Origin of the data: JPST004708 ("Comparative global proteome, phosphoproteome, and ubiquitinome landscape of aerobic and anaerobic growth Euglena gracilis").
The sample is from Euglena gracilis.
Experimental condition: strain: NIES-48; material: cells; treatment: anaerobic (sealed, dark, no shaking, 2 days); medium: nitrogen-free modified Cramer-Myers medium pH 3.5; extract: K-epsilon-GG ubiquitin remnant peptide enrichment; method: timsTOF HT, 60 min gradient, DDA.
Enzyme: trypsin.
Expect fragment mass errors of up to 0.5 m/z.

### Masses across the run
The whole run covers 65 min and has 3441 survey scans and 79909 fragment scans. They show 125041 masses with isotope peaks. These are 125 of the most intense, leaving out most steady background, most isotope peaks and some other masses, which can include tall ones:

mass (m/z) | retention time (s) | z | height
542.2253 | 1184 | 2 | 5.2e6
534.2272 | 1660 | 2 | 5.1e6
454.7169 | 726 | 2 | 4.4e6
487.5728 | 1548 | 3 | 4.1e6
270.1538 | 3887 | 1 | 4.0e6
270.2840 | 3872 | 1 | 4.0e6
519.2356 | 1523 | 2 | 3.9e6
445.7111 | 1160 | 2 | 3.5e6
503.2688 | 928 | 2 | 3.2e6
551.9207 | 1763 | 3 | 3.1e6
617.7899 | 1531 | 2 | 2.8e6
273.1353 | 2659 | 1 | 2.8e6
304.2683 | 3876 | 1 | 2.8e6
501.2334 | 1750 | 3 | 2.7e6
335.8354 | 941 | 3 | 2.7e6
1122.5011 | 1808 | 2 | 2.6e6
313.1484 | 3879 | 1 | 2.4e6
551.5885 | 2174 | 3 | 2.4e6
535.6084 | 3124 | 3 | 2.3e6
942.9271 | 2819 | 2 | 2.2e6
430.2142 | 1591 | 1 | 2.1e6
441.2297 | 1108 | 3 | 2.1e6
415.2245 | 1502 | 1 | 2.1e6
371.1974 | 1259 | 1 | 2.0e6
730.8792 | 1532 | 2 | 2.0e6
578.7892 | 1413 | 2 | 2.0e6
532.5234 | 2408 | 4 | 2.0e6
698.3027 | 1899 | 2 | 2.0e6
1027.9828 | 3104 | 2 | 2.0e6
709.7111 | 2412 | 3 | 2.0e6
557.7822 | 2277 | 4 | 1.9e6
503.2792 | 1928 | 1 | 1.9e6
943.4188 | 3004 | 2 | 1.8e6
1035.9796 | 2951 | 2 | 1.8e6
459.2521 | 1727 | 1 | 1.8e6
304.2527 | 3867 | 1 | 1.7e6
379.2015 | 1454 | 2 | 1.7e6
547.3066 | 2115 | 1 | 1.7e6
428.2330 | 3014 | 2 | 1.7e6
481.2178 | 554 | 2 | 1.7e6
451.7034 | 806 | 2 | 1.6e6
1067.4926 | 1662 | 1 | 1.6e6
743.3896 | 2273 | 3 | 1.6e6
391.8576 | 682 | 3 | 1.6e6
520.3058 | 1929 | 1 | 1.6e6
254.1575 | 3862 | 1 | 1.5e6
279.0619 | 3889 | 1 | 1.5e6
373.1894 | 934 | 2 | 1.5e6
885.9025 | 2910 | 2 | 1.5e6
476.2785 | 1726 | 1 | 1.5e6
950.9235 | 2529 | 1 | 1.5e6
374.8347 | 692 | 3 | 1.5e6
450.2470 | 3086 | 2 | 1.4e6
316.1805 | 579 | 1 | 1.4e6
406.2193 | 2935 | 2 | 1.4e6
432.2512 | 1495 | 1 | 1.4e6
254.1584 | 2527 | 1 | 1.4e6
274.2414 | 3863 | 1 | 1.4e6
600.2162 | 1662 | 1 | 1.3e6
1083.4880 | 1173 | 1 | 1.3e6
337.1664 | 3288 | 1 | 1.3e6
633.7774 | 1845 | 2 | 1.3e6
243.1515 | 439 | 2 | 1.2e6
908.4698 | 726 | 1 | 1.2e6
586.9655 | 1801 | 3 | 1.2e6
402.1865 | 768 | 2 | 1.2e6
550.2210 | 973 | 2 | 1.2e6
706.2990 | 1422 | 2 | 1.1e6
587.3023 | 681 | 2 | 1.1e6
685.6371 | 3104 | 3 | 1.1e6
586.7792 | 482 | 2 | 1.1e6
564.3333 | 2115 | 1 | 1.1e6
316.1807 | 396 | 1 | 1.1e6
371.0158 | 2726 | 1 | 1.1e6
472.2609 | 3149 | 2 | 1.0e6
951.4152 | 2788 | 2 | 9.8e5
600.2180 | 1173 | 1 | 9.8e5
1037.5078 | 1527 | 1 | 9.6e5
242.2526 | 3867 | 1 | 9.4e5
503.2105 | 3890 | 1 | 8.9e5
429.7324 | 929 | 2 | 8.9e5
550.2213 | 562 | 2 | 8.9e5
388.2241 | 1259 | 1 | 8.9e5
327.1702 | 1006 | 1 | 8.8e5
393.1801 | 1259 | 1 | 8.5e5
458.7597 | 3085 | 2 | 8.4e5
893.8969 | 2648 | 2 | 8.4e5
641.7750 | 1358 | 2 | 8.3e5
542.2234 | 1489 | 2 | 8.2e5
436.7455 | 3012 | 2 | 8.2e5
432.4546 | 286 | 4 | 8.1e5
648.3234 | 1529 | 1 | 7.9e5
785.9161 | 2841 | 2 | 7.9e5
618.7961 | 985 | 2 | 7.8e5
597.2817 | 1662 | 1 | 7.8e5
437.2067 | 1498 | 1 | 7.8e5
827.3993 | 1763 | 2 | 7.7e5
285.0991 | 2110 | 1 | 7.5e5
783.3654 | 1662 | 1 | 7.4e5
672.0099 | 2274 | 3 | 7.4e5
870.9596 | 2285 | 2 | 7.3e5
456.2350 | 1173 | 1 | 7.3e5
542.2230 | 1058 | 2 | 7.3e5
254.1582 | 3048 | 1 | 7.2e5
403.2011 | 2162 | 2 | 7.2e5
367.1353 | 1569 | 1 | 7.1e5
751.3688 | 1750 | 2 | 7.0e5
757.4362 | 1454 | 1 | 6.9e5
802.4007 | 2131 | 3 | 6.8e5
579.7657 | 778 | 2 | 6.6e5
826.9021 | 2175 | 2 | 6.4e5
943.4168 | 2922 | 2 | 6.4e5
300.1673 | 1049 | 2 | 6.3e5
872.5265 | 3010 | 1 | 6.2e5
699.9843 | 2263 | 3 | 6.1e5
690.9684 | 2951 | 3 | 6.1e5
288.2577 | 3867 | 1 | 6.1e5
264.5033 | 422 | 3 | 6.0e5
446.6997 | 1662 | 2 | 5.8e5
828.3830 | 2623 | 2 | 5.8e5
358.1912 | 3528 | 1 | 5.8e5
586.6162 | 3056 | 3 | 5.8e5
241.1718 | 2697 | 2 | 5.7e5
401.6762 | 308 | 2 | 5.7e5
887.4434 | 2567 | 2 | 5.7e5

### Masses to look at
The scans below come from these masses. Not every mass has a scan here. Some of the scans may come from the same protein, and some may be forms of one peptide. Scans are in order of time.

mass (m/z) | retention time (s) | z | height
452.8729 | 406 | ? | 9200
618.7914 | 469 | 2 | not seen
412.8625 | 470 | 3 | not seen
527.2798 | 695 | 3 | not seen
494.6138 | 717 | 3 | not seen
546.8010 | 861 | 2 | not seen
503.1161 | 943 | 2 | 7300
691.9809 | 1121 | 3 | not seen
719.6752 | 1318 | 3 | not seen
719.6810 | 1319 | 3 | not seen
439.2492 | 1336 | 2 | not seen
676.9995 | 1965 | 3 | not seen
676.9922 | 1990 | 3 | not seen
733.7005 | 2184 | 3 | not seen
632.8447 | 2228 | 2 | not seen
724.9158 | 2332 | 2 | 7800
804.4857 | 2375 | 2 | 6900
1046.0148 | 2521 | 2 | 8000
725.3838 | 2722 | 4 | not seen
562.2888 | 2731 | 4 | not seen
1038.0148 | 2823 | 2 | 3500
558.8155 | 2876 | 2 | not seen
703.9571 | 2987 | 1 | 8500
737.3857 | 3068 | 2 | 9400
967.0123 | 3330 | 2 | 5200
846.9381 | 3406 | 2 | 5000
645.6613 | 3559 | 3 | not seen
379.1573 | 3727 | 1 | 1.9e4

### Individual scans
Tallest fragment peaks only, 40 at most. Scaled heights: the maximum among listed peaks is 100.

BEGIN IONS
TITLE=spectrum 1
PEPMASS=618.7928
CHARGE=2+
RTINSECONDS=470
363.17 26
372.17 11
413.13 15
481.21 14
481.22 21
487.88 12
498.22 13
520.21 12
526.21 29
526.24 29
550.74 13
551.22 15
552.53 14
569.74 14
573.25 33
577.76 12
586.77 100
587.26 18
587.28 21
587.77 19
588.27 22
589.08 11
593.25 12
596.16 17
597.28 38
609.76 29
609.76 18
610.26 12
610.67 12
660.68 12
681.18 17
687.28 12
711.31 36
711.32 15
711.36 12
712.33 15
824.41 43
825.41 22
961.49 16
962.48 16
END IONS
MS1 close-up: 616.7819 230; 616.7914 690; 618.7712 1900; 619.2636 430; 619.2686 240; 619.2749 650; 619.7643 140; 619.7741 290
Assignment: M[Oxidation]GAHLNAYTSR
Confidence in the match: 99%
Source protein: Ubiquinol-cytochrome-c reductase complex core protein I, mitochondrial (P43264, Euglena gracilis)
Fragment assignments:
y3	363.17
b4	413.13
y8 2+	481.22
a5	498.22
y4 or b5	526.21
y5	597.28
prec-H2O 2+	609.76
y6	711.31
y7	824.41
y7 M+1	825.41
y8	961.49

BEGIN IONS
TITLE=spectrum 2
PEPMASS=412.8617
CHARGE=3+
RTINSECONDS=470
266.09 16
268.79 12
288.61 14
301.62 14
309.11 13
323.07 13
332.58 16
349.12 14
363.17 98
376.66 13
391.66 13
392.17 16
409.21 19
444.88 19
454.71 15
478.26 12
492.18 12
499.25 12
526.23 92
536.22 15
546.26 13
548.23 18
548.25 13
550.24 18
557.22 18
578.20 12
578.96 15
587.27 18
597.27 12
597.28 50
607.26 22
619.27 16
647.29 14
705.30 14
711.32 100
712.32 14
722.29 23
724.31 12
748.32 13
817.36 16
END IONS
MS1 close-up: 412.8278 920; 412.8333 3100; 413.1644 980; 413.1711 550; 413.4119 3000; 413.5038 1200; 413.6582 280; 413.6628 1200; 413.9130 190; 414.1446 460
Assignment: M[Oxidation]GAHLNAYTSR
Confidence in the match: 90%
Source protein: Ubiquinol-cytochrome-c reductase complex core protein I, mitochondrial (P43264, Euglena gracilis)
Fragment assignments:
y3	363.17
y4 or b5	526.23
y5	597.28
y6 or b7	711.32

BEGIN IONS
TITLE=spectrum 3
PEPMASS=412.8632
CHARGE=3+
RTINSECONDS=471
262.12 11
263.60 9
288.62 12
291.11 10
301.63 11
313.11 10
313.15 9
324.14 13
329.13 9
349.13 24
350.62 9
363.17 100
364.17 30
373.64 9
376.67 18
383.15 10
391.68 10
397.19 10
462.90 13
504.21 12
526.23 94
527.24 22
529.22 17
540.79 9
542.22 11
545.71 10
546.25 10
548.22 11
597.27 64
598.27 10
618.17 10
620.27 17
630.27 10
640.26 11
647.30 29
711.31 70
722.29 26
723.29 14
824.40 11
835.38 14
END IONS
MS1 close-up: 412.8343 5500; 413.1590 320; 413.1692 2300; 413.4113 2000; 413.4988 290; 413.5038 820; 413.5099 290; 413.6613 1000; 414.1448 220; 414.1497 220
Same neutral mass as scan 1, in a different charge state and at about the same time. The peaks in common include scan 1's y3, y5 and y7.
Assignment: M[Oxidation]GAHLNAYTSR
Confidence in the match: 99%
Source protein: Ubiquinol-cytochrome-c reductase complex core protein I, mitochondrial (P43264, Euglena gracilis)
Fragment assignments:
y2	262.12
b5 2+ or y4 2+	263.60
y3	363.17
y3 M+1	364.17
y4 or b5	526.23
y10 2+	545.71
y5	597.27
y5 M+1	598.27
b6	640.26
y6 or b7	711.31
y7	824.40

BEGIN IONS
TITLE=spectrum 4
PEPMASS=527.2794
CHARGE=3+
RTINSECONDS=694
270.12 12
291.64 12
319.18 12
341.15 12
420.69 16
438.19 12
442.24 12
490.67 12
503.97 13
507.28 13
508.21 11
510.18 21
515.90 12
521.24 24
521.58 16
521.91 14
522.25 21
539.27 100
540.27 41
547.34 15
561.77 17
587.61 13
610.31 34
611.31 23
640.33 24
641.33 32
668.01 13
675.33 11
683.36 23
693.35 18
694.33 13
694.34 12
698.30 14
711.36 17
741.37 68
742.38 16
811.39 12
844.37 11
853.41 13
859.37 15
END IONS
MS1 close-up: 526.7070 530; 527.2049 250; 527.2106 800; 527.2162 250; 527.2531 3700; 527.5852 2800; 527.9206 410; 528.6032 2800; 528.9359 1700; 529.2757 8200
Assignment: GRLPDATQTTNHLR
Confidence in the match: 99%
Source protein: Ascorbate peroxidase (apx, Q8LP26, Euglena gracilis)
Fragment assignments:
b8 2+	420.69
y4 or b5	539.27
b6	610.31
y5	640.33
b7-H2O	693.35
b7	711.36
y6	741.37
y6 M+1	742.38

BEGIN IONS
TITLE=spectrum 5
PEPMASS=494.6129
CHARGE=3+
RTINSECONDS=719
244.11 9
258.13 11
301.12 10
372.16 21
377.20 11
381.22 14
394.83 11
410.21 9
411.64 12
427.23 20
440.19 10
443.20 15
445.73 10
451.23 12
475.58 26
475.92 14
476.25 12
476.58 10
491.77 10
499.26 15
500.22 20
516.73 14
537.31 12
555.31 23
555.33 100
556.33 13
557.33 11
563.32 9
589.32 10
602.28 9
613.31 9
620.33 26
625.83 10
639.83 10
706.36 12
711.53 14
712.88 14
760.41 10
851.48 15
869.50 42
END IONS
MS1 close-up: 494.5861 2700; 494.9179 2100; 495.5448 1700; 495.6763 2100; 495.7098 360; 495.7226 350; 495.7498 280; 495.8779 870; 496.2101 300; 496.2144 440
Assignment: K[GG]DAALGEKPPTIK
Confidence in the match: 85%
Source protein: 40S small subunit ribosomal protein uS19 (A0A7L5NXX2, Euglena gracilis)
Fragment assignments:
y9 2+	491.77
b4	500.22
y5-H2O	537.31
y5	555.33
y5 M+1	556.33
y11 2+	563.32
b5	613.31
y12 2+	620.33
y8	869.50

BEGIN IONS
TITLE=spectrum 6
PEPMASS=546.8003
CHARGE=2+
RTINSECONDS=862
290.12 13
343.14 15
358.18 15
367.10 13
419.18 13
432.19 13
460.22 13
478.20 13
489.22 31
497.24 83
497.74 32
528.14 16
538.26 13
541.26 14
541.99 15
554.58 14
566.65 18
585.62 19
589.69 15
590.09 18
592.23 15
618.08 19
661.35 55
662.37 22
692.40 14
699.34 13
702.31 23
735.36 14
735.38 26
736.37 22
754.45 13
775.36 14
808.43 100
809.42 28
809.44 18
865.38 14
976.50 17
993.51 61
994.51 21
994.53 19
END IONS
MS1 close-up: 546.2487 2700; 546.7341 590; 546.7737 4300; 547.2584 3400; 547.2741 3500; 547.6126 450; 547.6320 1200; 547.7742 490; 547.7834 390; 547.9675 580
Assignment: VGQFFRPNK
Confidence in the match: 95%
Source protein: Ubiquinol-cytochrome-c reductase complex core protein I, mitochondrial (P43264, Euglena gracilis)
Fragment assignments:
y3	358.18
b4	432.19
y8 2+	497.24
y5	661.35
y5 M+1	662.37
b6	735.38
y6	808.43
y6 M+1	809.42
y8-NH3	976.50
y8	993.51
y8 M+1	994.51

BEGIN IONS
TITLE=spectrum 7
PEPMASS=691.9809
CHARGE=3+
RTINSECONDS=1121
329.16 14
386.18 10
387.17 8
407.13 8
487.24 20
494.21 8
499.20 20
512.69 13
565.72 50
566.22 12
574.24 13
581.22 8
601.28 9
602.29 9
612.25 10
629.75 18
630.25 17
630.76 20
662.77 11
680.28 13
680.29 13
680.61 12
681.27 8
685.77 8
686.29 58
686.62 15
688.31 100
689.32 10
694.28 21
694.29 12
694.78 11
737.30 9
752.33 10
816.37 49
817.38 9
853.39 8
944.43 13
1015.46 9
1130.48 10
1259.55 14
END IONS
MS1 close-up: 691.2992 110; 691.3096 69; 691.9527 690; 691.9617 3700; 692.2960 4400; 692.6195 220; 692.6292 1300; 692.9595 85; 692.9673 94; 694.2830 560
Assignment: LAWHDAGTYDQQSNTGGPR
Confidence in the match: 99%
Source protein: Ascorbate peroxidase (apx, Q8LP26, Euglena gracilis)
Fragment assignments:
y3	329.16
y4	386.18
y5	487.24
b9-H2O 2+	499.20
b10 2+	565.72
y6	601.28
y11 2+	612.25
b11 2+	629.75
y17 3+	630.76
y12 2+	662.77
prec-H2O 3+	686.29
y7	688.31
y7 M+1	689.32
b6	694.28
b13 2+	737.30
y8	816.37
y8 M+1	817.38
y9	944.43
b9	1015.46
b10	1130.48

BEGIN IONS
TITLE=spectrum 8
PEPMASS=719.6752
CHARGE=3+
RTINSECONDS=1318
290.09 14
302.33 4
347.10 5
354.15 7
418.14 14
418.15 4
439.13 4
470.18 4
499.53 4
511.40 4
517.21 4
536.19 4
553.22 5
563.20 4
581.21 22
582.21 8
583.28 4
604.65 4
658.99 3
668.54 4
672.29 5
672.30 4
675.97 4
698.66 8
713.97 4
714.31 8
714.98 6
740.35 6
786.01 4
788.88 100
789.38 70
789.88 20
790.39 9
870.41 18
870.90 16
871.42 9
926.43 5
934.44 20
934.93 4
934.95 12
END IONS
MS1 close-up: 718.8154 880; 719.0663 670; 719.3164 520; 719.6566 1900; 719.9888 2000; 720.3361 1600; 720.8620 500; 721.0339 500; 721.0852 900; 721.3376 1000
Assignment: AAM[Oxidation]QYPGGEAAHGANAGLDIAR
Confidence in the match: 90%
Source protein: Ascorbate peroxidase (apx, Q8LP26, Euglena gracilis)
Fragment assignments:
b3	290.09
b4	418.14
b5-H2O	563.20
b5	581.21
b5 M+1	582.21
y16 2+	740.35
b17 2+	786.01
y17 2+	788.88
y18 2+	870.41
y19 2+	934.44

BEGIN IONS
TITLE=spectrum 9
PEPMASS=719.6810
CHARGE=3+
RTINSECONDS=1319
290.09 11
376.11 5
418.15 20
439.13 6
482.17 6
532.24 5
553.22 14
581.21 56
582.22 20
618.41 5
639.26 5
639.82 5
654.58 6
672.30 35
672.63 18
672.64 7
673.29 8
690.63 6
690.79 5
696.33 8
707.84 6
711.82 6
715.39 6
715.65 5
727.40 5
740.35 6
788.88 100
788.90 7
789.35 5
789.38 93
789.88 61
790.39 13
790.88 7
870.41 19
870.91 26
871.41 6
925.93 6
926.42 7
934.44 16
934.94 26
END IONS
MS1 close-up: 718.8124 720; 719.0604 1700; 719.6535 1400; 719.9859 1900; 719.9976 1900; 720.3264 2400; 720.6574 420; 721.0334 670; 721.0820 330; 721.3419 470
Same precursor as scan 8 and at about the same time. Shared peaks include scan 8's b3, b4, b5, y16 2+, y17 2+ and y18 2+.
Assignment: AAM[Oxidation]QYPGGEAAHGANAGLDIAR
Confidence in the match: 90%
Source protein: Ascorbate peroxidase (apx, Q8LP26, Euglena gracilis)
Fragment assignments:
b3	290.09
b4	418.15
b11 2+	532.24
a5	553.22
b5	581.21
b5 M+1	582.22
y20 3+	672.30
y15 2+	711.82
y7	715.39
y16 2+	740.35
y17 2+	788.88
y18 2+	870.91
y19 2+	934.94

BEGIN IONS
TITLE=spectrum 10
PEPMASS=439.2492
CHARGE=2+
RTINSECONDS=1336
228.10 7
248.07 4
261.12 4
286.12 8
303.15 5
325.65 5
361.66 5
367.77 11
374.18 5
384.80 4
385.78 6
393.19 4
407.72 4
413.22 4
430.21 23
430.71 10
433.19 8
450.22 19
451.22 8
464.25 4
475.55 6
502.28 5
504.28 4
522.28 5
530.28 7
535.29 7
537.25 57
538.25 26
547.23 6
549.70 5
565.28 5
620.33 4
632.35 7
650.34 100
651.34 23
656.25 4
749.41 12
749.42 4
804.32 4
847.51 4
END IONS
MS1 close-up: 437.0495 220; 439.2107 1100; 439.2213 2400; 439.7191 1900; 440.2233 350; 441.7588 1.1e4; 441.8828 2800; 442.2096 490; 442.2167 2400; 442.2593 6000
Assignment: QVLSFGAR
Confidence in the match: 99%
Source protein: Ubiquinol-cytochrome-c reductase complex core protein I, mitochondrial (P43264, Euglena gracilis)
Fragment assignments:
y3-NH3	286.12
y3	303.15
y6 2+	325.65
prec-H2O 2+	430.21
y4-NH3	433.19
y4	450.22
y5	537.25
y5 M+1	538.25
y6	650.34
y6 M+1	651.34
y7	749.41

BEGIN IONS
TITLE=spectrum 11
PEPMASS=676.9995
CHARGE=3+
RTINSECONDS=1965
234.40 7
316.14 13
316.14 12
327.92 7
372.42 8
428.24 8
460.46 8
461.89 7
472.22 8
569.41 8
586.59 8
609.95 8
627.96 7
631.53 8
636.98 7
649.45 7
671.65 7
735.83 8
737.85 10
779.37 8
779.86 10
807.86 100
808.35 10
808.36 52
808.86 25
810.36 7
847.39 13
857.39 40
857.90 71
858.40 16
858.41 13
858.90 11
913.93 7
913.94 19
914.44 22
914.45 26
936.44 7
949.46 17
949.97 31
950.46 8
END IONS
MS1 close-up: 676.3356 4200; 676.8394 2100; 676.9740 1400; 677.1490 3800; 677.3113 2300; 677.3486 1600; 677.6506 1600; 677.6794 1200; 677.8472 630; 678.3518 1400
Assignment: MALVGSGAVDHGQLC[Carbamidomethyl]DLASK
Confidence in the match: 90%
Source protein: Ubiquinol-cytochrome-c reductase complex core protein I, mitochondrial (P43264, Euglena gracilis)
Fragment assignments:
b3	316.14
b5	472.22
y18 3+	609.95
y14 2+	735.83
y15 2+	779.86
y16 2+	807.86
y17 2+	857.90
y18 2+	914.45
y19 2+	949.97

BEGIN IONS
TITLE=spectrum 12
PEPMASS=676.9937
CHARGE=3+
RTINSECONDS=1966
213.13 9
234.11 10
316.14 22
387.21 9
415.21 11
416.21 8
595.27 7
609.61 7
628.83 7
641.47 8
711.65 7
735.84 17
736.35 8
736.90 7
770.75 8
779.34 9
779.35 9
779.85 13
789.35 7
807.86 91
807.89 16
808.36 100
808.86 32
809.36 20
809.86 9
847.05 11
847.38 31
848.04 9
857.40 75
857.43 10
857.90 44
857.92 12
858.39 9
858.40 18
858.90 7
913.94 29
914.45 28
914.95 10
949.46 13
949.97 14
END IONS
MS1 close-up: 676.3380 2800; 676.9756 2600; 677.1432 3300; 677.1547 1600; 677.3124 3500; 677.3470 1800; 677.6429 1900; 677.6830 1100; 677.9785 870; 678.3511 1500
The same precursor as scan 11 and at about the same time. The peaks in common include that scan's b3, y14 2+, y15 2+, y18 3+ and y19 2+.
Assignment: MALVGSGAVDHGQLC[Carbamidomethyl]DLASK
Confidence in the match: 90%
Source protein: Ubiquinol-cytochrome-c reductase complex core protein I, mitochondrial (P43264, Euglena gracilis)
Fragment assignments:
y2	234.11
b3	316.14
a4	387.21
b4	415.21
y18 3+	609.61
y14 2+	735.84
y15 2+	779.85
y7-NH3	789.35
y16 2+	808.36
y17 2+	857.40
y18 2+	913.94
y19 2+	949.97

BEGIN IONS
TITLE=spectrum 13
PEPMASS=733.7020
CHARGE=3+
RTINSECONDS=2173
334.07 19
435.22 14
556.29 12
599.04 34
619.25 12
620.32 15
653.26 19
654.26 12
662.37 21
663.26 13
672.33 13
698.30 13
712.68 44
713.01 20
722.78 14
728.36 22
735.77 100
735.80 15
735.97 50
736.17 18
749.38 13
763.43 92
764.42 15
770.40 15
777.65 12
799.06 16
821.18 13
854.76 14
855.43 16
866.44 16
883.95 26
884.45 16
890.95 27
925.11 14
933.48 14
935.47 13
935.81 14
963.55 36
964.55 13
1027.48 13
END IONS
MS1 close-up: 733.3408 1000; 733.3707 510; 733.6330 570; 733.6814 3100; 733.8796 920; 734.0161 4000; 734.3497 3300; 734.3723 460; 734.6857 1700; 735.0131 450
Assignment: GEM[Oxidation]VGHYLGEFSITYRPVK
Confidence in the match: 99%
Source protein: 40S small subunit ribosomal protein uS19 (A0A7L5NXX2, Euglena gracilis)
Fragment assignments:
b3	334.07
y9 2+	556.29
b11 2+	619.25
y10 2+	620.32
b12-H2O 2+	653.26
y5 or b12 2+	662.37
y6	763.43
y6 M+1	764.42
y14 2+	855.43
y15 2+	883.95
y16 2+	933.48
y8	963.55
y8 M+1	964.55
b18 2+	1027.48

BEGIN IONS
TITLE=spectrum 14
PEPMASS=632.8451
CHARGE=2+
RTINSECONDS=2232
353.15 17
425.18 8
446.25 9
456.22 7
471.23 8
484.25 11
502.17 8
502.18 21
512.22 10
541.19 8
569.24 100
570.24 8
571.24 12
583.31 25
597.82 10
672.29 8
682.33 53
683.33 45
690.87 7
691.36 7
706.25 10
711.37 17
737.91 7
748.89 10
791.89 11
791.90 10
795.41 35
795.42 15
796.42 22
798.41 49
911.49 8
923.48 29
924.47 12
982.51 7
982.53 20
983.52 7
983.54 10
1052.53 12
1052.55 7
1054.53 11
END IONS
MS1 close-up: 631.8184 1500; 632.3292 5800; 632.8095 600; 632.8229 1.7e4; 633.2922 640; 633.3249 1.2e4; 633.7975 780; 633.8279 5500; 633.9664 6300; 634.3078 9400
Assignment: VLEQLLGSYSR
Confidence in the match: 99%
Source protein: Ubiquinol-cytochrome-c reductase complex core protein I, mitochondrial (P43264, Euglena gracilis)
Fragment assignments:
y3	425.18
y4	512.22
y5	569.24
y5 M+1	570.24
b5	583.31
y6	682.33
y7	795.41
y8	923.48
y8 M+1	924.47
y9	1052.53

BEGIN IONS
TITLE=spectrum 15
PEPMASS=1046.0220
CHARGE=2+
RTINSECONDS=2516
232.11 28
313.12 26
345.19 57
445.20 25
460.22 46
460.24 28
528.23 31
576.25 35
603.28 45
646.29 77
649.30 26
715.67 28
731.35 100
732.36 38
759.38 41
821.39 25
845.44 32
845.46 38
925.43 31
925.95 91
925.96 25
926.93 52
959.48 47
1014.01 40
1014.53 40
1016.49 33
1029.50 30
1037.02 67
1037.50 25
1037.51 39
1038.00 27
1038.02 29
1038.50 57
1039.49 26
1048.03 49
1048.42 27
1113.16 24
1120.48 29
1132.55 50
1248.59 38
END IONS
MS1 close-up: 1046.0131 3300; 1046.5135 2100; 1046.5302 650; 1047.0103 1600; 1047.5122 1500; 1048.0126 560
Assignment: LQTM[Oxidation]LQLDGTTNIADDIGR
Confidence in the match: 99%
Source protein: Ubiquinol-cytochrome-c reductase complex core protein I, mitochondrial (P43264, Euglena gracilis)
Fragment assignments:
y2	232.11
y3	345.19
y4	460.22
b5	603.28
y6	646.29
b6	731.35
b6 M+1	732.36
y7	759.38
y17 2+	925.95
b8	959.48
b9	1016.49
prec-H2O 2+	1037.02
y11	1132.55

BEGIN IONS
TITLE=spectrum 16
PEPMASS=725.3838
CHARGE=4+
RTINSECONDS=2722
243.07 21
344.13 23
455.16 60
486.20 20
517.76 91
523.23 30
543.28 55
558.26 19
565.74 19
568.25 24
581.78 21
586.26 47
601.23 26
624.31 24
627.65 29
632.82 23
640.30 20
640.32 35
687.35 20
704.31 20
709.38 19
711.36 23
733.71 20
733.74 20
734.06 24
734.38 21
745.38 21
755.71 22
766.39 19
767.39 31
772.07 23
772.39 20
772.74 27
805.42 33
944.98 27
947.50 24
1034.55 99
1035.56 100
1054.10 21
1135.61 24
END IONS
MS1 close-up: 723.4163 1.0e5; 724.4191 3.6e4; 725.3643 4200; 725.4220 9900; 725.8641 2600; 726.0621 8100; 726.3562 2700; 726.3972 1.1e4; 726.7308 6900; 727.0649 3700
Assignment: ETNQLNPLTHVAVAFQTPGISHPDAIK
Confidence in the match: 90%
Source protein: Ubiquinol-cytochrome-c reductase complex core protein I, mitochondrial (P43264, Euglena gracilis)
Fragment assignments:
y2-NH3	243.07
b4-H2O	455.16
y10 2+	517.76
y5	543.28
a5	558.26
b5-H2O or y11 2+	568.25
b5	586.26
b11 2+ or y18-H2O 3+	624.31
b13 2+	709.38
y21 3+	734.06
b14 2+	745.38
y7	767.39
y22 3+	772.07
y18 2+	944.98
y10	1034.55
y11	1135.61

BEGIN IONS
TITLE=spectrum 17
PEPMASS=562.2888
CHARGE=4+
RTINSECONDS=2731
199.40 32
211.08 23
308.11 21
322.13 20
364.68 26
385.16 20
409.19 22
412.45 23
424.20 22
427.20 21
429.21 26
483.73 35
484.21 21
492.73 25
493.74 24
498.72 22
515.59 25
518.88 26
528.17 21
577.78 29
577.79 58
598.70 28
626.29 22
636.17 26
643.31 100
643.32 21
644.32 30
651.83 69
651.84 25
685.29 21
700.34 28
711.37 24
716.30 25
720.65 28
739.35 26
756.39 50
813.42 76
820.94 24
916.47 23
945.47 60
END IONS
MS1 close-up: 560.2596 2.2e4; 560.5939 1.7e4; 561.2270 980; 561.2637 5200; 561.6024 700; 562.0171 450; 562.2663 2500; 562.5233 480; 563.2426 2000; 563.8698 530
Assignment: NGRLAMNGMFGLEVQSHVTGK
Confidence in the match: 90%
Source protein: Light-harvesting complex I LH38 proteins (P08976, Euglena gracilis)
Fragment assignments:
b6 2+	322.13
b4-NH3	424.20
y9 2+	492.73
y11 2+	577.79
b6-NH3	626.29
b6	643.31
y12 2+	651.83
b7-H2O or y7-NH3	739.35
y7	756.39
b9	945.47

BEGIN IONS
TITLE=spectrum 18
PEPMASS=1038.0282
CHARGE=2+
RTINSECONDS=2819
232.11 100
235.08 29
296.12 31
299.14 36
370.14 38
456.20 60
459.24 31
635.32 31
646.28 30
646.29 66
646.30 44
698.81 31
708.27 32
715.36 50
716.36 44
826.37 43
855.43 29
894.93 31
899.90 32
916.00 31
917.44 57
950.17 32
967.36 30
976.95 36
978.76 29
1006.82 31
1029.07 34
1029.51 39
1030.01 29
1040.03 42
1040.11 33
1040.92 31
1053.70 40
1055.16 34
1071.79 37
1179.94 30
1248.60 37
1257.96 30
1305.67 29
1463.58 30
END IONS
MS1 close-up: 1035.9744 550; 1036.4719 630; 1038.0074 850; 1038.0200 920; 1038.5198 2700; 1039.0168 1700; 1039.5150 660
Compared with scan 15, this peptide measures about 15.99 Da lighter. Recurring here: that scan's y2 and y6. Shifted by that mass: that scan's b6 to 715.36.
Assignment: LQTMLQLDGTTNIADDIGR
Confidence in the match: 60%
Source protein: Ubiquinol-cytochrome-c reductase complex core protein I, mitochondrial (P43264, Euglena gracilis), if the peptide is right
Fragment assignments:
y2	232.11
b4-H2O	456.20
y6	646.29
b6	715.36
y8-H2O	855.43
y17 2+	917.44
prec-H2O 2+	1029.07

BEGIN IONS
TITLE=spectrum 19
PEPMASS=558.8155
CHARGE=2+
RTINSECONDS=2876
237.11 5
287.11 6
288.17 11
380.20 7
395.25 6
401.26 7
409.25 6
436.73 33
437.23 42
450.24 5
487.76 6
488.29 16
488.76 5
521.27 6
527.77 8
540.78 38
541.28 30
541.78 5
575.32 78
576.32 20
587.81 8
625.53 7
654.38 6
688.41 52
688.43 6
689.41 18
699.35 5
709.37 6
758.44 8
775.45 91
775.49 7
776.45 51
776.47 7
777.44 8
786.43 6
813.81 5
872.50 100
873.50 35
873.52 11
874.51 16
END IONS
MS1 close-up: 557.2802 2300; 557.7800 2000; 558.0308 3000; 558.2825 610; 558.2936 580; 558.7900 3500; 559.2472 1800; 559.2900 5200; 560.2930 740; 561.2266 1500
Assignment: [Acetyl]-TTPSLSSILR
Confidence in the match: 99%
Source protein: Ubiquinol-cytochrome-c reductase complex core protein I, mitochondrial (P43264, Euglena gracilis)
Fragment assignments:
y2	288.17
y8 2+	437.23
y4	488.29
y5	575.32
y5 M+1	576.32
y6	688.41
y7-NH3	758.44
y7	775.45
y8	872.50
y8 M+1	873.50

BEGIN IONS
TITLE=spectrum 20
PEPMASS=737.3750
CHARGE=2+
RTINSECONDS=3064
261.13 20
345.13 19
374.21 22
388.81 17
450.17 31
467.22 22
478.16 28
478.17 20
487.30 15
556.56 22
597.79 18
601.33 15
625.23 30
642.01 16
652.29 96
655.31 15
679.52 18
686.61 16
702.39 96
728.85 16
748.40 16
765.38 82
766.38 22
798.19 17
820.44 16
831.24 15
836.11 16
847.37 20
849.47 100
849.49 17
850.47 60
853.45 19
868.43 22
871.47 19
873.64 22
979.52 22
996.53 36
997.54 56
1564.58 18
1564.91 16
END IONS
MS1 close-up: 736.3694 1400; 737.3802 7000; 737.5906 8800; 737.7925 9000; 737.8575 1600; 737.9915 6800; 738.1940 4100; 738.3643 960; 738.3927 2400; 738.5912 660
Assignment: FDNTFFTNLLNK
Confidence in the match: 99%
Source protein: Ascorbate peroxidase (apx, Q8LP26, Euglena gracilis)
Fragment assignments:
y2	261.13
y3	374.21
a4	450.17
b4	478.16
y4	487.30
y5	601.33
b5	625.23
y6	702.39
y7	849.47
y8-NH3	979.52
y8	996.53

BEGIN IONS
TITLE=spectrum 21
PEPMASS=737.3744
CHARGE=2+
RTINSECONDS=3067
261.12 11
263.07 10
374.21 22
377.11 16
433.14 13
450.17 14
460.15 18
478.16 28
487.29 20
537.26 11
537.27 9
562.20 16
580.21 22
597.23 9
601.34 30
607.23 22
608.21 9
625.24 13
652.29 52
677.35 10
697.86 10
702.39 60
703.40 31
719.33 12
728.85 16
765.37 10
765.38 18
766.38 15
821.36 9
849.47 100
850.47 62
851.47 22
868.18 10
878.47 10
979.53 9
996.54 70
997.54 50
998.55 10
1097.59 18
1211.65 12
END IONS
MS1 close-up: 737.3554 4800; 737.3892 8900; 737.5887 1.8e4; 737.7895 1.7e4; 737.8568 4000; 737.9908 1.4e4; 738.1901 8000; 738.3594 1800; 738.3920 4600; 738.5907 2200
Same precursor as scan 20 and at about the same time. Shared peaks include that scan's b5, y2, y3, y4, y5, y6, y7 and y8.
Assignment: FDNTFFTNLLNK
Confidence in the match: 99%
Source protein: Ascorbate peroxidase (apx, Q8LP26, Euglena gracilis)
Fragment assignments:
y2	261.12
b2	263.07
y3	374.21
b3	377.11
a4	450.17
b4-H2O	460.15
b4	478.16
y4	487.29
a5	597.23
y5	601.34
b5-H2O	607.23
b5	625.24
y6	702.39
y6 M+1	703.40
y7	849.47
y7 M+1	850.47
y8-NH3	979.53
y8	996.54
y8 M+1	997.54
y9	1097.59
y10	1211.65

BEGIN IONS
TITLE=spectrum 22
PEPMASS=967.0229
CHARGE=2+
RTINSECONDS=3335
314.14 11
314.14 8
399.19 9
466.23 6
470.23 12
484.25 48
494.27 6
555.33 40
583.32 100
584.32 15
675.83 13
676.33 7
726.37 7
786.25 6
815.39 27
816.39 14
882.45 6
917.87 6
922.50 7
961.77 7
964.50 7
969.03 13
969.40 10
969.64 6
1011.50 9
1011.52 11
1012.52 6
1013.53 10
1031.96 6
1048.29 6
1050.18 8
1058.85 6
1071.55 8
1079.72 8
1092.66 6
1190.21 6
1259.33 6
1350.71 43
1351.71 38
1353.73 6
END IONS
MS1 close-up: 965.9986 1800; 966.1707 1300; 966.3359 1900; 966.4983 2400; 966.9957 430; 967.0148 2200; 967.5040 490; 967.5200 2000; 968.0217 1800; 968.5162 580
Assignment: LAELGVPELPVPWDEIR
Confidence in the match: 90%
Source protein: Ascorbate peroxidase (apx, Q8LP26, Euglena gracilis)
Fragment assignments:
b3	314.14
a4 or y3-H2O	399.19
b5-H2O	466.23
b5	484.25
a6	555.33
b6	583.32
b6 M+1	584.32
y11 2+	675.83
y6	815.39
y6 M+1	816.39
b9	922.50
y8	1011.52
y8 M+1	1012.52
y11	1350.71
y11 M+1	1351.71

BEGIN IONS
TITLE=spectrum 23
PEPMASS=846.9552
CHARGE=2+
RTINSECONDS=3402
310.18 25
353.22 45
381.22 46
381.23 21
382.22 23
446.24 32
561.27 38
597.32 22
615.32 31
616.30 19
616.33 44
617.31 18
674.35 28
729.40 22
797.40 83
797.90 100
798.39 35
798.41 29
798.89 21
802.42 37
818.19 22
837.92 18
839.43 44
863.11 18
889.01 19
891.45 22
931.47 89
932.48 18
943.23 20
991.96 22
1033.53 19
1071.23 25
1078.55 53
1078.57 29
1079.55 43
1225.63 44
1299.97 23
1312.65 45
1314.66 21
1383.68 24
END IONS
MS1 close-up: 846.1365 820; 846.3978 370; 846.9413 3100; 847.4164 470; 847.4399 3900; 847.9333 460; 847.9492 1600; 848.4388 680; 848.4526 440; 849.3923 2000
Assignment: VPLASFFEQLDAISR
Confidence in the match: 99%
Source protein: Ubiquinol-cytochrome-c reductase complex core protein I, mitochondrial (P43264, Euglena gracilis)
Fragment assignments:
b3	310.18
a4	353.22
b4	381.22
y4	446.24
y5	561.27
b6-H2O	597.32
b6	615.32
y6	674.35
y14 2+	797.90
y7	802.42
prec-H2O 2+	837.92
b8	891.45
y8	931.47
y8 M+1	932.48
y9	1078.55
y10	1225.63
y11	1312.65
y12	1383.68

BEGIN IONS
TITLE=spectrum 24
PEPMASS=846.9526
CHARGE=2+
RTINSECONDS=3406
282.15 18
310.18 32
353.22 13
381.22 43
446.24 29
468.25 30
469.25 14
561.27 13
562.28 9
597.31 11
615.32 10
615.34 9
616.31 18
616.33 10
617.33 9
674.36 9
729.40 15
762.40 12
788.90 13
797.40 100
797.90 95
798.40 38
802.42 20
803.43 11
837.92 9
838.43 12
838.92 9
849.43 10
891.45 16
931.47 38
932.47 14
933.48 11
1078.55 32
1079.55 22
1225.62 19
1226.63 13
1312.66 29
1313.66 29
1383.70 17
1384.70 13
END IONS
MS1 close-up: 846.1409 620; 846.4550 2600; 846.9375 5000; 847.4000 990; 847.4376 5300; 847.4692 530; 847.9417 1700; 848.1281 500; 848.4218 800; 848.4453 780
The same precursor as scan 23 and at about the same time. The peaks in common include that scan's y6, y7, y8, y9, y10, y11, y12 and y14 2+.
Assignment: VPLASFFEQLDAISR
Confidence in the match: 99%
Source protein: Ubiquinol-cytochrome-c reductase complex core protein I, mitochondrial (P43264, Euglena gracilis)
Fragment assignments:
a3	282.15
b3	310.18
a4	353.22
b4	381.22
y4	446.24
b5	468.25
y5	561.27
b6-H2O	597.31
b6	615.32
y6	674.36
b7	762.40
y14 2+	797.40
y7	802.42
y7 M+1	803.43
prec-H2O 2+	837.92
prec-NH3 2+	838.92
b8	891.45
y8	931.47
y8 M+1	932.47
y9	1078.55
y9 M+1	1079.55
y10	1225.62
y10 M+1	1226.63
y11	1312.66
y11 M+1	1313.66
y12	1383.70
y12 M+1	1384.70

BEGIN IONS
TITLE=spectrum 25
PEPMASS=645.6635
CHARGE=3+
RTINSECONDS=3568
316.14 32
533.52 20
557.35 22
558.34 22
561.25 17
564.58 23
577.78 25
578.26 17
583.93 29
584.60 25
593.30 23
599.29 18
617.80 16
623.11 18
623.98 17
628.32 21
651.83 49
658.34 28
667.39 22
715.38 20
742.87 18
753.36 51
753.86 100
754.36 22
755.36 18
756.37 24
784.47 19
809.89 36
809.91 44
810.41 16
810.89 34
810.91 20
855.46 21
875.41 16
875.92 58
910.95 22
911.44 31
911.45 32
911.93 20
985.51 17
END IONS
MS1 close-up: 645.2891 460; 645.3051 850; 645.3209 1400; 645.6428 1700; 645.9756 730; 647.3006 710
Against scan 17, this peptide measures about 311.16 Da lighter. The peaks in common include that scan's y7, y11 2+ and y12 2+.
Assignment: LAMNGM[Oxidation]FGLEVQSHVTGK
Confidence in the match: 50%
Could also be: LAMIGM[Oxidation]FGLEVQSHVTGK isolated at M+1 (prob. 40%)
More than one peptide fits the precursor and some of the fragments.
Source protein: Light-harvesting complex I LH38 proteins (P08976, Euglena gracilis), if the peptide is right
Fragment assignments (top candidate):
b3	316.14
y11 2+	577.78
y16 3+	584.60
y6	628.32
y12 2+	651.83
y14 2+	753.86
y7	756.37
y15 2+ or a8	810.41
y8	855.46
y16 2+	875.92
y17 2+	911.45

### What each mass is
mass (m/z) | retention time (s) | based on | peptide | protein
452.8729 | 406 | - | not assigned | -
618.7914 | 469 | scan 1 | M[Oxidation]GAHLNAYTSR | Ubiquinol-cytochrome-c reductase complex core protein I, mitochondrial (P43264)
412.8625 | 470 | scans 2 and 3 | M[Oxidation]GAHLNAYTSR | Ubiquinol-cytochrome-c reductase complex core protein I, mitochondrial (P43264)
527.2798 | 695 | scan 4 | GRLPDATQTTNHLR | apx
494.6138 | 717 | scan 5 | K[GG]DAALGEKPPTIK | 40S small subunit ribosomal protein uS19 (A0A7L5NXX2)
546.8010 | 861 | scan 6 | VGQFFRPNK | Ubiquinol-cytochrome-c reductase complex core protein I, mitochondrial (P43264)
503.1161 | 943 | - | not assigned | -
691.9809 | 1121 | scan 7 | LAWHDAGTYDQQSNTGGPR | apx
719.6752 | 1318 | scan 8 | AAM[Oxidation]QYPGGEAAHGANAGLDIAR | apx
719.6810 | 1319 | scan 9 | AAM[Oxidation]QYPGGEAAHGANAGLDIAR | apx
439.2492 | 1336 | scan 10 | QVLSFGAR | Ubiquinol-cytochrome-c reductase complex core protein I, mitochondrial (P43264)
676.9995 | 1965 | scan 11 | MALVGSGAVDHGQLC[Carbamidomethyl]DLASK | Ubiquinol-cytochrome-c reductase complex core protein I, mitochondrial (P43264)
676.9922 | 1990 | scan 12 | MALVGSGAVDHGQLC[Carbamidomethyl]DLASK | Ubiquinol-cytochrome-c reductase complex core protein I, mitochondrial (P43264)
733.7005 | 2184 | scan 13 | GEM[Oxidation]VGHYLGEFSITYRPVK | 40S small subunit ribosomal protein uS19 (A0A7L5NXX2)
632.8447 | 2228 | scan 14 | VLEQLLGSYSR | Ubiquinol-cytochrome-c reductase complex core protein I, mitochondrial (P43264)
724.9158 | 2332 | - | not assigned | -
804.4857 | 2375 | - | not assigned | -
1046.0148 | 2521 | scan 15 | LQTM[Oxidation]LQLDGTTNIADDIGR | Ubiquinol-cytochrome-c reductase complex core protein I, mitochondrial (P43264)
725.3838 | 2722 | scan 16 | ETNQLNPLTHVAVAFQTPGISHPDAIK | Ubiquinol-cytochrome-c reductase complex core protein I, mitochondrial (P43264)
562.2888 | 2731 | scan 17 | NGRLAMNGMFGLEVQSHVTGK | Light-harvesting complex I LH38 proteins (P08976)
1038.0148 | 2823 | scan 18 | LQTMLQLDGTTNIADDIGR (uncertain) | Ubiquinol-cytochrome-c reductase complex core protein I, mitochondrial (P43264), if the peptide is right
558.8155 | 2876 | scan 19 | [Acetyl]-TTPSLSSILR | Ubiquinol-cytochrome-c reductase complex core protein I, mitochondrial (P43264)
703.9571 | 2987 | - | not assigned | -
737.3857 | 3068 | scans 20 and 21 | FDNTFFTNLLNK | apx
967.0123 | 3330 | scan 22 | LAELGVPELPVPWDEIR | apx
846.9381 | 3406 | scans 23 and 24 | VPLASFFEQLDAISR | Ubiquinol-cytochrome-c reductase complex core protein I, mitochondrial (P43264)
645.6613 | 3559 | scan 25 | LAMNGM[Oxidation]FGLEVQSHVTGK (uncertain) | Light-harvesting complex I LH38 proteins (P08976), if the peptide is right
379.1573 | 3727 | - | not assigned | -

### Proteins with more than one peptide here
- Scans 1, 2, 3, 6, 10, 11, 12, 14, 15, 16, 19, 23 and 24: 9 peptides of Ubiquinol-cytochrome-c reductase complex core protein I, mitochondrial (P43264, Euglena gracilis). These scans cover residues 2-11, 95-105, 209-228, 253-279, 282-292, 315-323 and 393-434 of its 494 residues. Scan 18 may belong here too.
- Scans 4, 7, 8, 9, 20, 21 and 22: 5 peptides of Ascorbate peroxidase (apx, Q8LP26, Euglena gracilis). These scans cover residues 175-196, 306-317, 378-394, 413-431 and 507-520 of its 649 residues.
- Scans 5 and 13: 2 peptides of 40S small subunit ribosomal protein uS19 (A0A7L5NXX2, Euglena gracilis). These scans cover residues 70-82 and 114-132 of its 150 residues.